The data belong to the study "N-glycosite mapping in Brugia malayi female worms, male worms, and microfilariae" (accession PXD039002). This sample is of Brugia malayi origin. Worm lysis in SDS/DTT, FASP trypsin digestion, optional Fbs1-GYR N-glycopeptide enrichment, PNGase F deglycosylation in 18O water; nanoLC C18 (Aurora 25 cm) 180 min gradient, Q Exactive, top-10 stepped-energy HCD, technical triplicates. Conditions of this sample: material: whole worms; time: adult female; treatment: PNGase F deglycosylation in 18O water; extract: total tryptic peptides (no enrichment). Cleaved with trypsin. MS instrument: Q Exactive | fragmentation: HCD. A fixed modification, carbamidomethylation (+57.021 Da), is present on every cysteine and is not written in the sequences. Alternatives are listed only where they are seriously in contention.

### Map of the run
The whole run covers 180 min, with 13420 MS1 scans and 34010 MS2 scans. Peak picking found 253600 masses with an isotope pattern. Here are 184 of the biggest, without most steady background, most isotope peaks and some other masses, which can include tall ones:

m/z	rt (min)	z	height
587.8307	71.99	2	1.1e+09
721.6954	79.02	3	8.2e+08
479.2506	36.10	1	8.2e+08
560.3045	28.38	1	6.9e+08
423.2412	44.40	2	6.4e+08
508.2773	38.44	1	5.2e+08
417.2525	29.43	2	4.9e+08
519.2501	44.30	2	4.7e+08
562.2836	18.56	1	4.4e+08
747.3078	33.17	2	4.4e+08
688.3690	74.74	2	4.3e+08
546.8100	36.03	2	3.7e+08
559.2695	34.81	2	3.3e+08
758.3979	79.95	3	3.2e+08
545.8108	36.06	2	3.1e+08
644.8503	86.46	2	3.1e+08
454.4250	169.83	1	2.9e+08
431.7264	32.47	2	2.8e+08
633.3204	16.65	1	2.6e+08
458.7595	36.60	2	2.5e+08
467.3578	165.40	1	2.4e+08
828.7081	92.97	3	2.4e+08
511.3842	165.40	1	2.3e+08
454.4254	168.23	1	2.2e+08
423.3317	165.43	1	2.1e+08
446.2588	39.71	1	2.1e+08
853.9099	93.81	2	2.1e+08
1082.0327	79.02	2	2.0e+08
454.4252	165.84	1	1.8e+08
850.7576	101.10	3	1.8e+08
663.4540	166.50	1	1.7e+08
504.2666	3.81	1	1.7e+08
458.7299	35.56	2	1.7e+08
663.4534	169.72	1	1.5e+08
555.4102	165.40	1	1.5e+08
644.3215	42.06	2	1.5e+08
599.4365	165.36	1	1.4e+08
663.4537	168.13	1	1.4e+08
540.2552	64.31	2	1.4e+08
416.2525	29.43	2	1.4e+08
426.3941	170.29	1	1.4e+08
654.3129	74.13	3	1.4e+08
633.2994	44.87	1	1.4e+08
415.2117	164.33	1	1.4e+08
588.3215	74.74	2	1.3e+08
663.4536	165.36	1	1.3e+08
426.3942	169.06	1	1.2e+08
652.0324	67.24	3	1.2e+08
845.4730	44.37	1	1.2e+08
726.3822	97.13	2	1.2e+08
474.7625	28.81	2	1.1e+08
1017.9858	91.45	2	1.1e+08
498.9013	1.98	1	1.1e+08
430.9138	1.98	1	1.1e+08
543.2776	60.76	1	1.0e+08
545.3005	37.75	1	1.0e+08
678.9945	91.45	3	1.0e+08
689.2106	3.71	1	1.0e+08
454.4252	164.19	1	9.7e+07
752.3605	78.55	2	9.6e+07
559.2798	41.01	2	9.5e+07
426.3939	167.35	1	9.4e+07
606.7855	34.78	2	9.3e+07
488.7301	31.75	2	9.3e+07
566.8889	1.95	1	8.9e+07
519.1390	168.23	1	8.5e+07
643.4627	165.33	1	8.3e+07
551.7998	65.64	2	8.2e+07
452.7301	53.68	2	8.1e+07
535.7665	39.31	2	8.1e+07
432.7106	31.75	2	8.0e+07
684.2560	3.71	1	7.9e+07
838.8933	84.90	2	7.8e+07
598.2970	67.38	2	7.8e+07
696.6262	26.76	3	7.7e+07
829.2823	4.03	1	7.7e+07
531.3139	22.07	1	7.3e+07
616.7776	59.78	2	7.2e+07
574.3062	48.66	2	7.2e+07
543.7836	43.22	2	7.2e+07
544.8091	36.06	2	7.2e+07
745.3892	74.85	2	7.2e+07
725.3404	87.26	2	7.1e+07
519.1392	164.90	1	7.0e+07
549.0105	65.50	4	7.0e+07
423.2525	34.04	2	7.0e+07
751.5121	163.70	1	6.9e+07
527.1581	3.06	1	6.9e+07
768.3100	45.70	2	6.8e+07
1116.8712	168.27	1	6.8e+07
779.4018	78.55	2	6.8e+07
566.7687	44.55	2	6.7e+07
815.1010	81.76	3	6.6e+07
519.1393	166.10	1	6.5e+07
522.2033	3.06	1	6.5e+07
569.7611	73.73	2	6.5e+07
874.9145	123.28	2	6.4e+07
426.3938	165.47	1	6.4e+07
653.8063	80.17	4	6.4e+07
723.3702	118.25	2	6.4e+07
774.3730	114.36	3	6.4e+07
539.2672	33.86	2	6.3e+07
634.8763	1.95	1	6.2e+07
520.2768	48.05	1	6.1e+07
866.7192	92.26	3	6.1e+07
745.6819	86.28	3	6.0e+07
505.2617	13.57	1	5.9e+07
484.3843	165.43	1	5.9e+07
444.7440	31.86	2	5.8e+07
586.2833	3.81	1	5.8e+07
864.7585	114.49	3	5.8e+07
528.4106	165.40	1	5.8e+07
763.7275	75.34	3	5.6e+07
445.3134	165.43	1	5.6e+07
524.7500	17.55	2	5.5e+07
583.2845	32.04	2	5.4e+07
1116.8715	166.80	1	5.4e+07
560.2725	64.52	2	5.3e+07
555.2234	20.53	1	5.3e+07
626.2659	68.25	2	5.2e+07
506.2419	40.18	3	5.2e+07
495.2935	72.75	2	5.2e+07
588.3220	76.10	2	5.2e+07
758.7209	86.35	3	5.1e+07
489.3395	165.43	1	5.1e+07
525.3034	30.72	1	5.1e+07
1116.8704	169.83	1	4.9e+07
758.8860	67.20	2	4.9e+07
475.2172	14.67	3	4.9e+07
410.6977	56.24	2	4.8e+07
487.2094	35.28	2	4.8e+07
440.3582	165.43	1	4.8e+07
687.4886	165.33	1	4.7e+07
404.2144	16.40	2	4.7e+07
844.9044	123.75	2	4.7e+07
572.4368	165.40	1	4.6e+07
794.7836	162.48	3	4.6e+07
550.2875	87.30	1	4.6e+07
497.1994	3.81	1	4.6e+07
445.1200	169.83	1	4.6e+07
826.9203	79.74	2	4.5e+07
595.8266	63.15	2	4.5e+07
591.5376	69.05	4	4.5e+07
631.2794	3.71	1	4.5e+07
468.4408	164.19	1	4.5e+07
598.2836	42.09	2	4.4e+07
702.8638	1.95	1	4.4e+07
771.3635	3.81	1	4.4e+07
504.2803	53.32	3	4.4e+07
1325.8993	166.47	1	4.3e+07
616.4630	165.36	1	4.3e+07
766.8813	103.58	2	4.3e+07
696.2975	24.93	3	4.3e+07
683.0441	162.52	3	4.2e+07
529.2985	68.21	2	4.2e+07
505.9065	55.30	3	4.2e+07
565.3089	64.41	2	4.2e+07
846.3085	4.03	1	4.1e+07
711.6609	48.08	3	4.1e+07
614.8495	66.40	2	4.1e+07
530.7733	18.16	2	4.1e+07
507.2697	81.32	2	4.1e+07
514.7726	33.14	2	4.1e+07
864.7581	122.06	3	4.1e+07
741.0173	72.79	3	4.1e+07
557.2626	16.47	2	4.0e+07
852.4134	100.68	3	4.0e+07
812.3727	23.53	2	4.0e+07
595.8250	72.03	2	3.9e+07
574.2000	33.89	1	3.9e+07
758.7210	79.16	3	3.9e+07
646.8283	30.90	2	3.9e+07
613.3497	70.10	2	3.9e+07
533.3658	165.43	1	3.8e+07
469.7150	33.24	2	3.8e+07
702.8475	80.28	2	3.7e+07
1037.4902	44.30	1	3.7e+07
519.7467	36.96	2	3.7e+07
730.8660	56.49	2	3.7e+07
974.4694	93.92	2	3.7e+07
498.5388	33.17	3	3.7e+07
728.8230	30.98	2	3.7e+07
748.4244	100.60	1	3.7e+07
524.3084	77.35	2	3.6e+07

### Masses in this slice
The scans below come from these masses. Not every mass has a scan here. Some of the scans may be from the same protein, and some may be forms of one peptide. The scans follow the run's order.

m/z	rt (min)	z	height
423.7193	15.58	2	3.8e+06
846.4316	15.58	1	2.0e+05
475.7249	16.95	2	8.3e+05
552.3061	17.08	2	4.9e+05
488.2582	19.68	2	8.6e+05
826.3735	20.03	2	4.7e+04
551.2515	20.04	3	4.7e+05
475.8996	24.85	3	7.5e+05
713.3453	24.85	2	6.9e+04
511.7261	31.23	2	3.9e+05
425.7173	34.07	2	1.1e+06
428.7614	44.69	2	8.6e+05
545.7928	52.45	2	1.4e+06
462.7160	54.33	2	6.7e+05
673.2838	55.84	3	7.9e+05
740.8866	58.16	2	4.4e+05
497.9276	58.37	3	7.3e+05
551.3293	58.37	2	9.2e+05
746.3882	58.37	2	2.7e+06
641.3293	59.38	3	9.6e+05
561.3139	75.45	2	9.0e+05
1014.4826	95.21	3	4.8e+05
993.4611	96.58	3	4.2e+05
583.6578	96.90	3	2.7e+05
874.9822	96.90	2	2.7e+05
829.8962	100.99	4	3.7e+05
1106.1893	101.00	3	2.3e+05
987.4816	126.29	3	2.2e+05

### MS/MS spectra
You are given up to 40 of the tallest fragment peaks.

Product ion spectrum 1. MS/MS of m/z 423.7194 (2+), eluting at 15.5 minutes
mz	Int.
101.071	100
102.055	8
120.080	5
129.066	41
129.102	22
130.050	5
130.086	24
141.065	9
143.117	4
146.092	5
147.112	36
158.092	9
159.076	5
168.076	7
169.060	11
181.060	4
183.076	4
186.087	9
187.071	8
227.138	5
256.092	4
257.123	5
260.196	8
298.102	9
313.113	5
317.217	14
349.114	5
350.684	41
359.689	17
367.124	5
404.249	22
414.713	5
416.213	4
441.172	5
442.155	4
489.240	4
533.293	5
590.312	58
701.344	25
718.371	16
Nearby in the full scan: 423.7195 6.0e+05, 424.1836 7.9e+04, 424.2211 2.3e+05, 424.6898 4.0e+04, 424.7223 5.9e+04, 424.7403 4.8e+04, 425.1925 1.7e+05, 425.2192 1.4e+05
Top candidate: GAQGESGLK, confident
Ion assignments: 101.071 a2 | 102.055 imm E | 129.066 b2 | 129.102 y1-18 | 130.086 y1-17 | 147.112 y1 | 158.092 internal QG-28 | 159.076 internal GE-28 | 169.060 internal GE-18 | 186.087 internal QG | 187.071 internal GE | 257.123 b3 | 260.196 y2 | 317.217 y3 | 350.684 y7-18^2 | 359.689 y7^2 | 404.249 y4 | 414.713 precursor-18^2 | 533.293 y5 | 590.312 y6 | 701.344 y7-17 | 718.371 y7

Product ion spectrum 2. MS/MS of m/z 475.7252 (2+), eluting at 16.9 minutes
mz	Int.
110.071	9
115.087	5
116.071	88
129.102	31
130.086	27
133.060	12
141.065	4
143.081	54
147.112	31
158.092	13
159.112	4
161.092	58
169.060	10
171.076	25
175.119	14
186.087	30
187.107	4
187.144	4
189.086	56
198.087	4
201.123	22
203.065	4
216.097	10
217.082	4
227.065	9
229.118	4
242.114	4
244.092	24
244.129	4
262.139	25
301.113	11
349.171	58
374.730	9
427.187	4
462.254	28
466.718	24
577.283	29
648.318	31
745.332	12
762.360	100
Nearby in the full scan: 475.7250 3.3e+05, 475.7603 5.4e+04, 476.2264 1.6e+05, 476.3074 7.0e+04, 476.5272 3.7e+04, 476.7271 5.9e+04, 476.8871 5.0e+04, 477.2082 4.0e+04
Top candidate: STNADISDK, confident
Ion assignments: 129.102 y1-18 | 130.086 y1-17 | 147.112 y1 | 158.092 internal NA-28 | 161.092 a2 | 171.076 b2-18 | 186.087 internal NA | 189.086 b2 | 198.087 internal TN-18 | 201.123 internal IS | 203.065 internal SD | 216.097 internal TN | 229.118 internal DI | 244.129 y2-18 | 262.139 y2 | 301.113 internal NAD | 349.171 y3 | 462.254 y4 | 466.718 precursor-18^2 | 577.283 y5 | 648.318 y6 | 745.332 y7-17 | 762.360 y7

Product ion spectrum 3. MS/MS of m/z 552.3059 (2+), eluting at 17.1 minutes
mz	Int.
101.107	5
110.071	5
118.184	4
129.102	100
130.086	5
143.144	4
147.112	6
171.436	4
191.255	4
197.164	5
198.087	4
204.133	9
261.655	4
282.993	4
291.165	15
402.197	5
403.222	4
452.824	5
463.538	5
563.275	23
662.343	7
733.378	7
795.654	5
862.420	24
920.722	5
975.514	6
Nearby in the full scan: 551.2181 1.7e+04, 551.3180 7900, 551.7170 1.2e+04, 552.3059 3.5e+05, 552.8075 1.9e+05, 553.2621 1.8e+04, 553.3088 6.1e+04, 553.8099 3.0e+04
Top candidate: KIEAVGSQSGK, confident
Ion assignments: 101.107 a1 | 129.102 y1-18 | 130.086 y1-17 | 147.112 y1 | 204.133 y2 | 291.165 y3 | 402.197 y4-17 | 563.275 y6 | 662.343 y7 | 733.378 y8 | 862.420 y9 | 975.514 y10

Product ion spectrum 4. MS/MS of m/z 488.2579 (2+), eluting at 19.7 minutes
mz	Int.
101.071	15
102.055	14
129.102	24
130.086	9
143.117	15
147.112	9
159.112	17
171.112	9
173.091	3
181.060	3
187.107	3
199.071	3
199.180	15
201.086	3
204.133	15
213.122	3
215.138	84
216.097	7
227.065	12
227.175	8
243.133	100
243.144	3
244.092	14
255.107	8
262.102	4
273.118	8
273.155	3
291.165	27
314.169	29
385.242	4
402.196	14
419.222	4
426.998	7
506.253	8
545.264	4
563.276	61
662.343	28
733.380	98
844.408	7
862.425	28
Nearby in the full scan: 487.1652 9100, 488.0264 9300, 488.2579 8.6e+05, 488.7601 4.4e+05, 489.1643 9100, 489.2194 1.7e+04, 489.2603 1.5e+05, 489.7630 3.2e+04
Against scan 3, this peptide measures about 128.10 Da lighter. Shared peaks include that scan's y1, y2, y3, y6, y7, y8 and y9.
Top candidate: IEAVGSQSGK, confident
Ion assignments: 101.071 imm Q | 102.055 imm E | 129.102 y1-18 | 130.086 y1-17 | 143.117 internal AV-28 | 147.112 y1 | 171.112 internal AV | 173.091 internal EA-28 | 187.107 y2-17 | 201.086 internal EA | 204.133 y2 | 215.138 a2 | 216.097 internal SQ | 243.133 b2 | 255.107 internal GSQ-18 | 273.118 internal GSQ | 273.155 y3-18 | 291.165 y3 | 314.169 b3 | 402.196 y4-17 | 419.222 y4 | 506.253 y5 | 545.264 y6-18 | 563.276 y6 | 662.343 y7 | 733.380 y8 | 844.408 y9-18 | 862.425 y9

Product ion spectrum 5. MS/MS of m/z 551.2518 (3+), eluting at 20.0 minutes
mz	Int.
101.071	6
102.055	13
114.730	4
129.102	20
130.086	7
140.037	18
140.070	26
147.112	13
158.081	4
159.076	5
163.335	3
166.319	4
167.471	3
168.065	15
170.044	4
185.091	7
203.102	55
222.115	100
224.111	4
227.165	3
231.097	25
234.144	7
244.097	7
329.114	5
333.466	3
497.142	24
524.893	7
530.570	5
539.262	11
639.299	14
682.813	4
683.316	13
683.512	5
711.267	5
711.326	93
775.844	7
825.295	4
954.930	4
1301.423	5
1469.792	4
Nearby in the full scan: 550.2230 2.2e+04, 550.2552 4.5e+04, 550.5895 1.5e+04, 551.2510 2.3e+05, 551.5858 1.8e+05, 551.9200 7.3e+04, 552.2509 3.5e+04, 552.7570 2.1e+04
Top candidate: TEGSAENVRDEETSK, confident
Ion assignments: 102.055 imm E | 129.102 y1-18 | 130.086 y1-17 | 147.112 y1 | 159.076 internal SA | 203.102 a2 | 231.097 b2 | 234.144 y2 | 539.262 y9^2 | 639.299 y11^2 | 682.813 y12^2 | 711.326 y13^2 | 775.844 y14^2

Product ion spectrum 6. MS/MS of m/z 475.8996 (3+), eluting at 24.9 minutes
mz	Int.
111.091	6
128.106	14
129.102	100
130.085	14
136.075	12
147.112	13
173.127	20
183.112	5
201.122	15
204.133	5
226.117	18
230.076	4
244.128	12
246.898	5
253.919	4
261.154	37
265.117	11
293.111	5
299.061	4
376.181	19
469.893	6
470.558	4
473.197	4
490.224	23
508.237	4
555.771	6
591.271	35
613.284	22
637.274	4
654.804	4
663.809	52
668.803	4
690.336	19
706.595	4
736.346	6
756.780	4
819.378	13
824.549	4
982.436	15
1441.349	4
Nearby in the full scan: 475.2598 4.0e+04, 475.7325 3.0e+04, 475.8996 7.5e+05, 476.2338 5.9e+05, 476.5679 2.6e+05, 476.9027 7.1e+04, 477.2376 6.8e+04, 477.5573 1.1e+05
Top candidate: VTDKYEVTNDGGK, confident
Ion assignments: 129.102 y1-18 | 130.085 y1-17 | 136.075 imm Y | 147.112 y1 | 173.127 a2 | 183.112 b2-18 | 201.122 b2 | 204.133 y2 | 230.076 internal ND | 244.128 y3-17 | 261.154 y3 | 265.117 internal YE-28 | 293.111 internal YE | 376.181 y4 | 469.893 precursor-18^3 | 473.197 y5-17 | 490.224 y5 | 508.237 internal TDKY | 555.771 y10^2 | 591.271 y6 | 613.284 y11^2 | 654.804 y12-18^2 | 663.809 y12^2 | 690.336 y7 | 736.346 b6 | 819.378 y8 | 982.436 y9

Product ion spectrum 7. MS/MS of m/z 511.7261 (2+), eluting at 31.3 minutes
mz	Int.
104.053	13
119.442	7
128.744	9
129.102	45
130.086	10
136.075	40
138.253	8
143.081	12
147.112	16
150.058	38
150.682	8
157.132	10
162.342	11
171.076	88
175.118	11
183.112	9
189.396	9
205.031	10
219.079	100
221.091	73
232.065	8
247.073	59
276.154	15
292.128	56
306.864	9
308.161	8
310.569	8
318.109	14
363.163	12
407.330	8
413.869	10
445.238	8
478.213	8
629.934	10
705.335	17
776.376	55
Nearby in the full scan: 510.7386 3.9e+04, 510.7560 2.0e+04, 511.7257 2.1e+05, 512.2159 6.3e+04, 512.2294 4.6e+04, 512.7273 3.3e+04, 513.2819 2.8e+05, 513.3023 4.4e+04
Top candidate: DMALNSDEK, fairly confident
Ion assignments: 104.053 imm M | 129.102 y1-18 | 130.086 y1-17 | 147.112 y1 | 219.079 a2 | 247.073 b2 | 276.154 y2 | 318.109 b3 | 478.213 y4 | 705.335 y6 | 776.376 y7

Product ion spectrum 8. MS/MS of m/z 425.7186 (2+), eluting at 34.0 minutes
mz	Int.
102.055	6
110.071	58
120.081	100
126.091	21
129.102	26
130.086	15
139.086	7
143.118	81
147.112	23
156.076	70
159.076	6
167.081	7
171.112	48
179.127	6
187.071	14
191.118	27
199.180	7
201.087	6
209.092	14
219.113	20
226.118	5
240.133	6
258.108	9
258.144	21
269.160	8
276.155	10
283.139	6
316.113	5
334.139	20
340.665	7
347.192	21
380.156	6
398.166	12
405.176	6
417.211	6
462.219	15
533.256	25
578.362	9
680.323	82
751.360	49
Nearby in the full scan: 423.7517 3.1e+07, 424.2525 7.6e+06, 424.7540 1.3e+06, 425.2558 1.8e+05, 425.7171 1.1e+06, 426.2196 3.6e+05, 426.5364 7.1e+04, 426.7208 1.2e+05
Top candidate: VAFADAEK, confident
Ion assignments: 102.055 imm E | 120.081 imm F | 129.102 y1-18 | 130.086 y1-17 | 143.118 a2 | 147.112 y1 | 159.076 internal AD-28 | 171.112 b2 | 187.071 internal AD | 191.118 internal AF-28 | 201.087 internal AE | 219.113 internal AF | 258.108 internal ADA | 258.144 y2-18 | 276.155 y2 | 316.113 internal DAE | 334.139 internal FAD | 340.665 y6^2 | 347.192 y3 | 405.176 internal AFAD | 462.219 y4 | 533.256 y5 | 680.323 y6 | 751.360 y7

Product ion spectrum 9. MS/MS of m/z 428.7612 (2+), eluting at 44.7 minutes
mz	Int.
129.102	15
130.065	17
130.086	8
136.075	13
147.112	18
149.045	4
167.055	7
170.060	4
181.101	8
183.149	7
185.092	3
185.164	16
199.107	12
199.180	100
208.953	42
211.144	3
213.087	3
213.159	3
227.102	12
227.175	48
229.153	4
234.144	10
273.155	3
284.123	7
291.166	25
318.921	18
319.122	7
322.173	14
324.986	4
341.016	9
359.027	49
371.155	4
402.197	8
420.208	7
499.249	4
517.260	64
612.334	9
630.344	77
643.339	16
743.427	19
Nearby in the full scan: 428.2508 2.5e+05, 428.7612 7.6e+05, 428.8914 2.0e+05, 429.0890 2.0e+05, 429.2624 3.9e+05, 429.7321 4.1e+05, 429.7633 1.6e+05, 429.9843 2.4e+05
Top candidate: IILPEGSK, confident
Ion assignments: 129.102 y1-18 | 130.086 y1-17 | 147.112 y1 | 183.149 internal LP-28 | 199.107 internal PE-28 | 199.180 a2 | 211.144 internal LP | 227.102 internal PE | 227.175 b2 | 234.144 y2 | 273.155 y3-18 | 284.123 internal PEG | 291.166 y3 | 371.155 internal PEGS | 402.197 y4-18 | 420.208 y4 | 499.249 y5-18 | 517.260 y5 | 612.334 y6-18 | 630.344 y6 | 743.427 y7

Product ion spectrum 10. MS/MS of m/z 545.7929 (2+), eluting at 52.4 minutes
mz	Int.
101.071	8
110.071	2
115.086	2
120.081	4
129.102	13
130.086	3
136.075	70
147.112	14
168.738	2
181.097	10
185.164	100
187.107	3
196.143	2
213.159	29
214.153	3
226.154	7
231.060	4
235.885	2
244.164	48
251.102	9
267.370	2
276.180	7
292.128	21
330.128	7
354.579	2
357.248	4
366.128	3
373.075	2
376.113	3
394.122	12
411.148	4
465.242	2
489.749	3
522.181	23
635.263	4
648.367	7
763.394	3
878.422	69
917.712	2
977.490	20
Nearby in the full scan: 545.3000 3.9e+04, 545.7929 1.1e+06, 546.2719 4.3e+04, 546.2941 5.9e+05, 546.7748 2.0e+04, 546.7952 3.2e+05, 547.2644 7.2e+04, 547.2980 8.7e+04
Top candidate: IVDDYQIPK, confident
Ion assignments: 101.071 imm Q | 129.102 y1-18 | 130.086 y1-17 | 136.075 imm Y | 147.112 y1 | 185.164 a2 | 213.159 b2 | 226.154 y2-18 | 231.060 internal DD | 244.164 y2 | 292.128 internal YQ | 330.128 internal VDD | 357.248 y3 | 394.122 internal DDY | 522.181 internal DDYQ | 648.367 y5 | 763.394 y6 | 878.422 y7 | 977.490 y8

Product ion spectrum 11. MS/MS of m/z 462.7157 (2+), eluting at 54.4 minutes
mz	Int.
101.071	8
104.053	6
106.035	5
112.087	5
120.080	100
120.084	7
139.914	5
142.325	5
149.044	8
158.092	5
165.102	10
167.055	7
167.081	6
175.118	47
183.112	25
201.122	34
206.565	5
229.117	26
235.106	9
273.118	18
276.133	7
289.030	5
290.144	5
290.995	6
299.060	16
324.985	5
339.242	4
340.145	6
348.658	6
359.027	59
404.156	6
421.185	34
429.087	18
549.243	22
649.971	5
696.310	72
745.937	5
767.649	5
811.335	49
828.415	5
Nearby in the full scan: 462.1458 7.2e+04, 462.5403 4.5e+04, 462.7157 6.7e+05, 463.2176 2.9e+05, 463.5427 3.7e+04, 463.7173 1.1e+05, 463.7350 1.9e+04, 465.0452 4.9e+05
Top candidate: LDFQMDR, confident
Ion assignments: 101.071 imm Q | 104.053 imm M | 112.087 imm R-17 | 120.080 imm F | 158.092 y1-17 | 175.118 y1 | 201.122 a2 | 229.117 b2 | 273.118 y2-17 | 276.133 internal FQ | 290.144 y2 | 340.145 y5-17^2 | 348.658 y5^2 | 404.156 y3-17 | 421.185 y3 | 549.243 y4 | 696.310 y5 | 811.335 y6

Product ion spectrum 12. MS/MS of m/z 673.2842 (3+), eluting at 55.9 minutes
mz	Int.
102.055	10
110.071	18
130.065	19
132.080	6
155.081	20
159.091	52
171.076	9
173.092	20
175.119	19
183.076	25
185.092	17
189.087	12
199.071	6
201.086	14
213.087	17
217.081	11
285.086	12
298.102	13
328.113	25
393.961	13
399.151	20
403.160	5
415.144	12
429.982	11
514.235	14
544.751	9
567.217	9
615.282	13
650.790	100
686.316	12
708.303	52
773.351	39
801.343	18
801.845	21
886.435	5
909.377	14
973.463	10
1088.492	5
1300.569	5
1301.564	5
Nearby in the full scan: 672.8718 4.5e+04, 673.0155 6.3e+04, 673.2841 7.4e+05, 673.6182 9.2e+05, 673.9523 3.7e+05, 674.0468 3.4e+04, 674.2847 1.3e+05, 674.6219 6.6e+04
Top candidate: EADTWDPDDSLSATHSDR, confident
Ion assignments: 102.055 a1 | 110.071 imm H | 159.091 imm W | 173.092 a2 | 175.119 y1 | 183.076 b2-18 | 185.092 internal DP-28 | 189.087 internal DT-28 | 199.071 internal DT-18 | 201.086 b2 | 213.087 internal DP | 217.081 internal DT | 298.102 b3-18 | 328.113 internal DPD | 399.151 b4-18 | 403.160 internal DTW | 415.144 internal PDDS | 514.235 y4 | 544.751 y10^2 | 615.282 y5 | 650.790 y12^2 | 686.316 y6 | 708.303 y13^2 | 773.351 y7 | 801.343 y14^2 | 801.845 y14^2 isotope | 886.435 y8 | 909.377 y16^2 | 973.463 y9 | 1088.492 y10 | 1300.569 y12 | 1301.564 y12 isotope

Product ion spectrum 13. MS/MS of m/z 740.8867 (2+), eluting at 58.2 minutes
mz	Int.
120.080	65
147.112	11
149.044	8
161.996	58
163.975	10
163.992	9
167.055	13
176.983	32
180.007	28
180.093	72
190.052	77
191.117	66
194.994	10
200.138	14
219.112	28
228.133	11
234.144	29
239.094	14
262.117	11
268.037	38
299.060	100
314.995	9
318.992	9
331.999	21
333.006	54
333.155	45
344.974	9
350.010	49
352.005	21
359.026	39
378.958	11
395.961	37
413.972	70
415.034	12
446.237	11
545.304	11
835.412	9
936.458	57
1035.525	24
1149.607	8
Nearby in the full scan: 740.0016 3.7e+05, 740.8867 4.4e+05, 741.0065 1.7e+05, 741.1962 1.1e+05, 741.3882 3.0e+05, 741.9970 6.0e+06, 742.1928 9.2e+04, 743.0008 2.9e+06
Top candidate: AFNLVTEQSTGVSK, confident
Ion assignments: 120.080 imm F | 147.112 y1 | 191.117 a2 | 219.112 b2 | 234.144 y2 | 333.155 b3 | 446.237 b4 | 545.304 b5 | 835.412 y8 | 936.458 y9 | 1035.525 y10

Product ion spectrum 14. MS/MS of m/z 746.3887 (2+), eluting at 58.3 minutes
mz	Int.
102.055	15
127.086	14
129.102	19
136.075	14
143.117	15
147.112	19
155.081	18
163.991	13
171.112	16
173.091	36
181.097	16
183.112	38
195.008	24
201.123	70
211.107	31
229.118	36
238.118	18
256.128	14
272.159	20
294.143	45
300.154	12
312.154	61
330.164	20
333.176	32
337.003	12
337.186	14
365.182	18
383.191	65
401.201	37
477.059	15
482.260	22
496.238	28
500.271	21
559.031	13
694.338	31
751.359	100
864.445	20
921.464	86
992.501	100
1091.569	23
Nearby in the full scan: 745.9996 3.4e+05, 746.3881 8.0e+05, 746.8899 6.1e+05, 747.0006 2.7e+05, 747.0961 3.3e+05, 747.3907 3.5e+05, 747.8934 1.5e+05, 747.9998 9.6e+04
Top candidate: EVTAVAGIGPTYGEK, confident
Ion assignments: 102.055 a1 | 127.086 internal GP-28 | 129.102 y1-18 | 136.075 imm Y | 143.117 internal AV-28 | 147.112 y1 | 155.081 internal GP | 171.112 internal AV | 173.091 internal TA | 201.123 a2 | 211.107 b2-18 | 229.118 b2 | 238.118 internal GPT-18 | 256.128 internal GPT | 272.159 internal VTA | 312.154 b3-18 | 330.164 b3 | 333.176 y3 | 383.191 b4-18 | 401.201 b4 | 482.260 b5-18 | 496.238 y4 | 500.271 b5 | 694.338 y6 | 751.359 y7 | 864.445 y8 | 921.464 y9 | 992.501 y10 | 1091.569 y11

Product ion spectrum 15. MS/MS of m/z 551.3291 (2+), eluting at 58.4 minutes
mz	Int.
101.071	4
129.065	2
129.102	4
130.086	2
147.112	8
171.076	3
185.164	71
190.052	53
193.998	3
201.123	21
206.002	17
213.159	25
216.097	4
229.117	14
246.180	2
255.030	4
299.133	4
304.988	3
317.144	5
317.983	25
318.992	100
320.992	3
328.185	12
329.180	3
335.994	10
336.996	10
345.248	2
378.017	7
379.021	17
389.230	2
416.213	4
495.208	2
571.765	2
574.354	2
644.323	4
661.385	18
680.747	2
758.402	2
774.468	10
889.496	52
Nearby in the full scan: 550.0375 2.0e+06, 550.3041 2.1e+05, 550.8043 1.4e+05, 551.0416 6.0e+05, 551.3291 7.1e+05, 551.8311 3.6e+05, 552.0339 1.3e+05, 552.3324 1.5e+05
Top candidate: VIDISTQVVK, confident
Ion assignments: 101.071 imm Q | 129.102 y1-18 | 130.086 y1-17 | 147.112 y1 | 185.164 a2 | 213.159 b2 | 246.180 y2 | 299.133 internal STQ-18 | 317.144 internal STQ | 328.185 b3 | 329.180 internal TQV | 345.248 y3 | 416.213 internal STQV | 574.354 y5 | 661.385 y6 | 774.468 y7 | 889.496 y8

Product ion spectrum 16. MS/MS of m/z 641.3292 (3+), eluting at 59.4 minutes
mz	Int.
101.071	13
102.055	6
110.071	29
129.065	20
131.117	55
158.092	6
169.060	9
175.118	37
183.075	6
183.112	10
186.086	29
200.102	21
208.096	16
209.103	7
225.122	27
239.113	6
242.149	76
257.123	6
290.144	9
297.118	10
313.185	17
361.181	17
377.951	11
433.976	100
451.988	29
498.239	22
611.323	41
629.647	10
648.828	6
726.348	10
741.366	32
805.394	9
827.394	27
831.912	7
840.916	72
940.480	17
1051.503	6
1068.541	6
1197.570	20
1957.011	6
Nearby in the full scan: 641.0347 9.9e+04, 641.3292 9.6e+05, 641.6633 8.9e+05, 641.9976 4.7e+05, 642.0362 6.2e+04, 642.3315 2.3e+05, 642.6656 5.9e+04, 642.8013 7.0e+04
Top candidate: LQAQGQVEQLTDLHADR, confident
Ion assignments: 101.071 imm Q | 102.055 imm E | 110.071 imm H | 158.092 y1-17 | 175.118 y1 | 186.086 internal QG | 200.102 internal QA | 209.103 internal HA | 225.122 b2-17 | 242.149 b2 | 257.123 internal AQG | 290.144 y2 | 313.185 b3 | 361.181 y3 | 498.239 y4 | 611.323 y5 | 648.828 y11^2 | 726.348 y6 | 741.366 y13^2 | 805.394 y14^2 | 827.394 y7 | 831.912 y15-18^2 | 840.916 y15^2 | 940.480 y8 | 1051.503 y9-17 | 1068.541 y9 | 1197.570 y10

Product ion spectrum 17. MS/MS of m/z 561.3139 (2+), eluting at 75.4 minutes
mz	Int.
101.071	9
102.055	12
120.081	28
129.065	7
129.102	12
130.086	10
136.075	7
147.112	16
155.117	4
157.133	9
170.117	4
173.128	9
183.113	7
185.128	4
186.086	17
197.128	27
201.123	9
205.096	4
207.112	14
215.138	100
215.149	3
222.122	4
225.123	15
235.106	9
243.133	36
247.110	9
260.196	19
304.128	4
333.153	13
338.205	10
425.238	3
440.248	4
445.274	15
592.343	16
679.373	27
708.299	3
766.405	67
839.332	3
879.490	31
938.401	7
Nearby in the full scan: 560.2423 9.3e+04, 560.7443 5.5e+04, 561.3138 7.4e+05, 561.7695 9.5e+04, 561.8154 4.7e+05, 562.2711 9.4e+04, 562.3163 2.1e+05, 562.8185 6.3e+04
Top candidate: ELLSSFGQLK, confident
Ion assignments: 101.071 imm Q | 102.055 a1 | 120.081 imm F | 129.102 y1-18 | 130.086 y1-17 | 147.112 y1 | 173.128 internal LS-28 | 183.113 internal LS-18 | 186.086 internal GQ | 201.123 internal LS | 205.096 internal FG | 207.112 internal SF-28 | 215.138 a2 | 225.123 b2-18 | 235.106 internal SF | 243.133 b2 | 260.196 y2 | 333.153 internal FGQ | 338.205 b3-18 | 425.238 b4-18 | 440.248 y8^2 | 445.274 y4 | 592.343 y5 | 679.373 y6 | 766.405 y7 | 879.490 y8

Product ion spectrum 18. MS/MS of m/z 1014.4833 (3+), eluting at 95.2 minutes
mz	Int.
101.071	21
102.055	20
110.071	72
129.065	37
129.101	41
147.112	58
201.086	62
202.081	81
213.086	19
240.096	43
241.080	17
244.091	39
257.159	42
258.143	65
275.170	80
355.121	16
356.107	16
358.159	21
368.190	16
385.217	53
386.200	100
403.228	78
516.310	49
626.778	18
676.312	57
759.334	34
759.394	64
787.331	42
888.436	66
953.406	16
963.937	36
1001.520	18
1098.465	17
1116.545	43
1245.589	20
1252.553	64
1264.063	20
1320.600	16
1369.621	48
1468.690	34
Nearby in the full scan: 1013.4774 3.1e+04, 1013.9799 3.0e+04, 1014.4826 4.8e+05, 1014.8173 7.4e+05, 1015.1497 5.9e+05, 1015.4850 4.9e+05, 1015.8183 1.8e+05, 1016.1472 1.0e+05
Top candidate: SNVDYAHPDVATVVAEQEDLENELQQK, confident
Ion assignments: 101.071 imm Q | 102.055 imm E | 110.071 imm H | 129.101 y1-18 | 147.112 y1 | 201.086 internal AE | 202.081 b2 | 213.086 internal PD | 244.091 internal EN | 257.159 y2-18 | 258.143 y2-17 | 275.170 y2 | 358.159 internal EDL | 385.217 y3-18 | 386.200 y3-17 | 403.228 y3 | 516.310 y4 | 626.778 b12-18^2 | 676.312 b13-18^2 | 759.334 a7 | 759.394 y6 | 787.331 b7 | 888.436 y7 | 1001.520 y8 | 1116.545 y9 | 1245.589 y10 | 1252.553 b12-18 | 1369.621 b13 | 1468.690 b14

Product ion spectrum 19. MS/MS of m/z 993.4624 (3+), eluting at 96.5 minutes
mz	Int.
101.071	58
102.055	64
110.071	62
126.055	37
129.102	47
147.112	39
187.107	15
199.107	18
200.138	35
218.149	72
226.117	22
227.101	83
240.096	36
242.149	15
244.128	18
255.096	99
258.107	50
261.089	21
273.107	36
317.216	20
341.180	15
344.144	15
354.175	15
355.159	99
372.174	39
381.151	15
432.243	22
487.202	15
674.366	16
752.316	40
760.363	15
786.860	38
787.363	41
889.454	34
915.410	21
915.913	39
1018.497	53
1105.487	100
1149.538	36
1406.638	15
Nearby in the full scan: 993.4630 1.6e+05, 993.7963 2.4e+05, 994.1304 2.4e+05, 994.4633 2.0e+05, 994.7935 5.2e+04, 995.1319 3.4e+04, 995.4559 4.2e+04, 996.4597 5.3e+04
Top candidate: [+42.0106]-TEVDQHPQQPEQLQEMETNLEDVAK, confident
Ion assignments: 101.071 imm Q | 102.055 imm E | 110.071 imm H | 129.102 y1-18 | 147.112 y1 | 199.107 internal PE-28 | 200.138 y2-18 | 218.149 y2 | 226.117 internal PQ | 227.101 internal PE | 240.096 internal EQ-18 | 242.149 internal QL | 255.096 b2-18 | 258.107 internal EQ | 261.089 internal EM | 273.107 b2 | 317.216 y3 | 344.144 internal EVD | 354.175 internal PQQ | 355.159 internal QPE | 372.174 b3 | 381.151 internal DQH | 432.243 y4 | 487.202 b4 | 674.366 y6 | 752.316 b6 | 760.363 y13^2 | 786.860 b13^2 | 787.363 b13^2 isotope | 889.454 y8 | 915.410 b15^2 | 915.913 b15^2 isotope | 1018.497 y9 | 1105.487 b9 | 1149.538 y10 | 1406.638 y12

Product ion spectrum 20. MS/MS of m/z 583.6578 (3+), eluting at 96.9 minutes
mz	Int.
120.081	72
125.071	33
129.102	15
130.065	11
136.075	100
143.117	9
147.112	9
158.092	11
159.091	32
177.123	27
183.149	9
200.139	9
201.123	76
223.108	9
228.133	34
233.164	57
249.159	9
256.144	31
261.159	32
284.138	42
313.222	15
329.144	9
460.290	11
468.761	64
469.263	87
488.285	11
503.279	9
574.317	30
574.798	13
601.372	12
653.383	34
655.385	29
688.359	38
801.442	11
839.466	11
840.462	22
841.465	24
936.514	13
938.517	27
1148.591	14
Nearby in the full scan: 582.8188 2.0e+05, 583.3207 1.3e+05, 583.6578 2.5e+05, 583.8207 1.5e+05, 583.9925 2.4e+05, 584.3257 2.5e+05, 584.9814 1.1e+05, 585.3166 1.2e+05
Top candidate: IFIGGLPSYLNAEQVK, confident
Ion assignments: 120.081 imm F | 129.102 y1-18 | 136.075 imm Y | 147.112 y1 | 228.133 internal IGG | 233.164 a2 | 261.159 b2 | 329.144 internal AEQ | 460.290 a5 | 488.285 b5 | 503.279 y4 | 574.317 y5 | 574.798 y10^2 | 601.372 b6 | 688.359 y6 | 801.442 y7 | 1148.591 y10

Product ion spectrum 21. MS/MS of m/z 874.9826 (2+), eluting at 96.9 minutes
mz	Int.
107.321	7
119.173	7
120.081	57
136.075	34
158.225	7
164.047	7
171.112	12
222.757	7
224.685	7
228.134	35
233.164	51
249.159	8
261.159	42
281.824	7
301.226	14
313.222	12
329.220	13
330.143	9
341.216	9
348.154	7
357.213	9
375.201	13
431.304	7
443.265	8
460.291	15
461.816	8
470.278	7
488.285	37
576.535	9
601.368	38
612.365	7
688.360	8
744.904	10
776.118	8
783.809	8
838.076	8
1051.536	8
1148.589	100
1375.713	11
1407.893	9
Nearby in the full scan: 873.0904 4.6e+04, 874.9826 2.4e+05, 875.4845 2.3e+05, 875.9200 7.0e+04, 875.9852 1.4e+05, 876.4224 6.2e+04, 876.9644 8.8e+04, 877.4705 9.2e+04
The same neutral mass as scan 20, in a different charge state and at about the same time. Recurring here: scan 20's b2, b5, b6, y6 and y10.
Top candidate: IFIGGLPSYLNAEQVK, fairly confident
Ion assignments: 120.081 imm F | 136.075 imm Y | 171.112 internal IG | 228.134 internal LN | 233.164 a2 | 261.159 b2 | 330.143 internal PSY-18 | 341.216 internal IGGL | 348.154 internal PSY | 357.213 y3-17 | 375.201 internal FIGG | 460.291 a5 | 470.278 b5-18 | 488.285 b5 | 601.368 b6 | 688.360 y6 | 744.904 y14^2 | 1051.536 y9 | 1148.589 y10 | 1375.713 b13

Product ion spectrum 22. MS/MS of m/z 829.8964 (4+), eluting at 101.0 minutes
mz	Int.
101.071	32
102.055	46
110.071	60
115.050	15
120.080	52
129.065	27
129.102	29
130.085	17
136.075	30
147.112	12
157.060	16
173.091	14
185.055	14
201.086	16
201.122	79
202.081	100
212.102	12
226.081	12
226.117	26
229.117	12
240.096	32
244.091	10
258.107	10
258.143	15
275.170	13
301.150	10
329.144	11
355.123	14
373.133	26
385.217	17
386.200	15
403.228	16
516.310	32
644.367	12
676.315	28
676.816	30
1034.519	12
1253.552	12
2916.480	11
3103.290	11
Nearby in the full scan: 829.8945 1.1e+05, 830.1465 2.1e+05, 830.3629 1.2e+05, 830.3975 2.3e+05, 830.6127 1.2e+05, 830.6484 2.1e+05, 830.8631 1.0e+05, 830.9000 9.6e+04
Top candidate: SNVDYAHPDVATVVAEQEDLENEFQLQQK, fairly confident
Ion assignments: 101.071 imm Q | 102.055 imm E | 110.071 imm H | 120.080 imm F | 129.102 y1-18 | 130.085 y1-17 | 136.075 imm Y | 147.112 y1 | 173.091 internal AT | 185.055 b2-17 | 201.086 internal AE | 201.122 internal TV | 202.081 b2 | 226.081 internal EN-18 | 229.117 internal DL | 240.096 internal EQ-18 | 244.091 internal EN | 258.107 internal EQ | 258.143 y2-17 | 275.170 y2 | 301.150 b3 | 329.144 internal NVD | 355.123 internal QED-18 | 373.133 internal QED | 385.217 y3-18 | 386.200 y3-17 | 403.228 y3 | 516.310 y4 | 644.367 y5 | 676.315 b13-18^2 | 676.816 b13-18^2 isotope | 1034.519 y8

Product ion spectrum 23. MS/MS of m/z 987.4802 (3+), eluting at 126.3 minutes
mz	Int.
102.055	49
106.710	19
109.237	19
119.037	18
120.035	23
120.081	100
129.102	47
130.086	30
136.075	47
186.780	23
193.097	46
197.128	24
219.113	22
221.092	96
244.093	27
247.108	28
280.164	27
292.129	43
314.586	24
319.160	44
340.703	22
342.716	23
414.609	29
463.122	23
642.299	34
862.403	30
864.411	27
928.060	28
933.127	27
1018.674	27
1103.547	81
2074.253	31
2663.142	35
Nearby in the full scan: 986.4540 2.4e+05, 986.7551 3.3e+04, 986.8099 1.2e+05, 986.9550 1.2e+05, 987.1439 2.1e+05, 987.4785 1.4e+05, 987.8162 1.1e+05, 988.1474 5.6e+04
Top candidate: GYAFAEYLDPSLTDQAIAGLNGMQLGDK picked at isotope +2, tentative
Ion assignments: 102.055 imm E | 120.081 imm F | 129.102 y1-18 | 130.086 y1-17 | 136.075 imm Y | 193.097 a2 | 219.113 internal AF | 221.092 b2 | 244.093 internal DQ | 292.129 b3 | 319.160 y3 | 862.403 y8 | 1103.547 y11

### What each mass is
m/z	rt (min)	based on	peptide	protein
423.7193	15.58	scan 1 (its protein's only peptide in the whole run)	GAQGESGLK	Bm10494 (A0A1I9GDC0) (rests on one peptide)
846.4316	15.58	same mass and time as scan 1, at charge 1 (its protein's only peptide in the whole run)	GAQGESGLK	Bm10494 (A0A1I9GDC0) (rests on one peptide)
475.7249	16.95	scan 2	STNADISDK	Bma-ribo-1
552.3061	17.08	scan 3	KIEAVGSQSGK	Peptidyl-prolyl cis-trans isomerase (A0A0K0K0J4)
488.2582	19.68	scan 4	IEAVGSQSGK	Peptidyl-prolyl cis-trans isomerase (A0A0K0K0J4)
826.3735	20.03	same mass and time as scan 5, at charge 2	TEGSAENVRDEETSK	Bma-attf-2
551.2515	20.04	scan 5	TEGSAENVRDEETSK	Bma-attf-2
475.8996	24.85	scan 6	VTDKYEVTNDGGK	Bma-ribo-1
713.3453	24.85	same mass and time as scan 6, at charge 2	VTDKYEVTNDGGK	Bma-ribo-1
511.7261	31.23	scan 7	DMALNSDEK	bma-uaf-1
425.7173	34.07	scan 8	VAFADAEK	Bma-ribo-1
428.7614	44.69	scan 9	IILPEGSK	Bma-ribo-1
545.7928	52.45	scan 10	IVDDYQIPK	bma-ttr-17.4
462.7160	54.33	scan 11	LDFQMDR	Bma-ribo-1
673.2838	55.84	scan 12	EADTWDPDDSLSATHSDR	bma-ttr-17.4
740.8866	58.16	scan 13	AFNLVTEQSTGVSK	bma-uaf-1
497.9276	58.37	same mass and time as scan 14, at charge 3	EVTAVAGIGPTYGEK	Bma-baf-1
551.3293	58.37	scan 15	VIDISTQVVK	Bma-ribo-1
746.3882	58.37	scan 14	EVTAVAGIGPTYGEK	Bma-baf-1
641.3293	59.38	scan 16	LQAQGQVEQLTDLHADR	Bma-ribo-1
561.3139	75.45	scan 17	ELLSSFGQLK	bma-uaf-1
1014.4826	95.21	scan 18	SNVDYAHPDVATVVAEQEDLENELQQK	a variant or close relative of Bma-attf-2
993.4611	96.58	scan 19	[+42.0106]-TEVDQHPQQPEQLQEMETNLEDVAK	bma-uaf-1
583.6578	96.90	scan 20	IFIGGLPSYLNAEQVK	bma-uaf-1
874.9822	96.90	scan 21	IFIGGLPSYLNAEQVK	bma-uaf-1
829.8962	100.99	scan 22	SNVDYAHPDVATVVAEQEDLENEFQLQQK	Bma-attf-2
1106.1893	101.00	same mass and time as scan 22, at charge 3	SNVDYAHPDVATVVAEQEDLENEFQLQQK	Bma-attf-2
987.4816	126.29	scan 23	GYAFAEYLDPSLTDQAIAGLNGMQLGDK picked at isotope +2 (uncertain)	bma-uaf-1, if the peptide is right

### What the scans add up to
- Scans 2, 6, 8, 9, 11, 15 and 16: 7 peptides of Dolichyl-diphosphooligosaccharide--protein glycosyltransferase subunit 1 (Bma-ribo-1, A0A0K0JKY4). These scans cover residues 36-58, 259-265, 368-375, 469-485, 535-543 and 576-583 of its 603 residues.
- Scans 3 and 4: 2 peptides of Peptidyl-prolyl cis-trans isomerase (Bm9806, A0A0K0K0J4). These scans cover residues 148-158 of its 171 residues.
- Scans 5, 18 and 22: 3 peptides of BMA-ATTF-2, isoform c (Bma-attf-2, A0A1P6BX45) or of its close relatives.
- Scans 7, 13, 17, 19, 20 and 21: 5 peptides of Splicing factor U2AF subunit (bma-uaf-1, A0A0J9Y9I9). These scans cover residues 2-26, 54-62 and 298-337 of its 502 residues. Scan 23 may belong here too.
- Scans 10 and 12: 2 peptides of Bm9346 (bma-ttr-17.4, A0A0J9XRW3). These scans cover residues 46-63 and 100-108 of its 134 residues.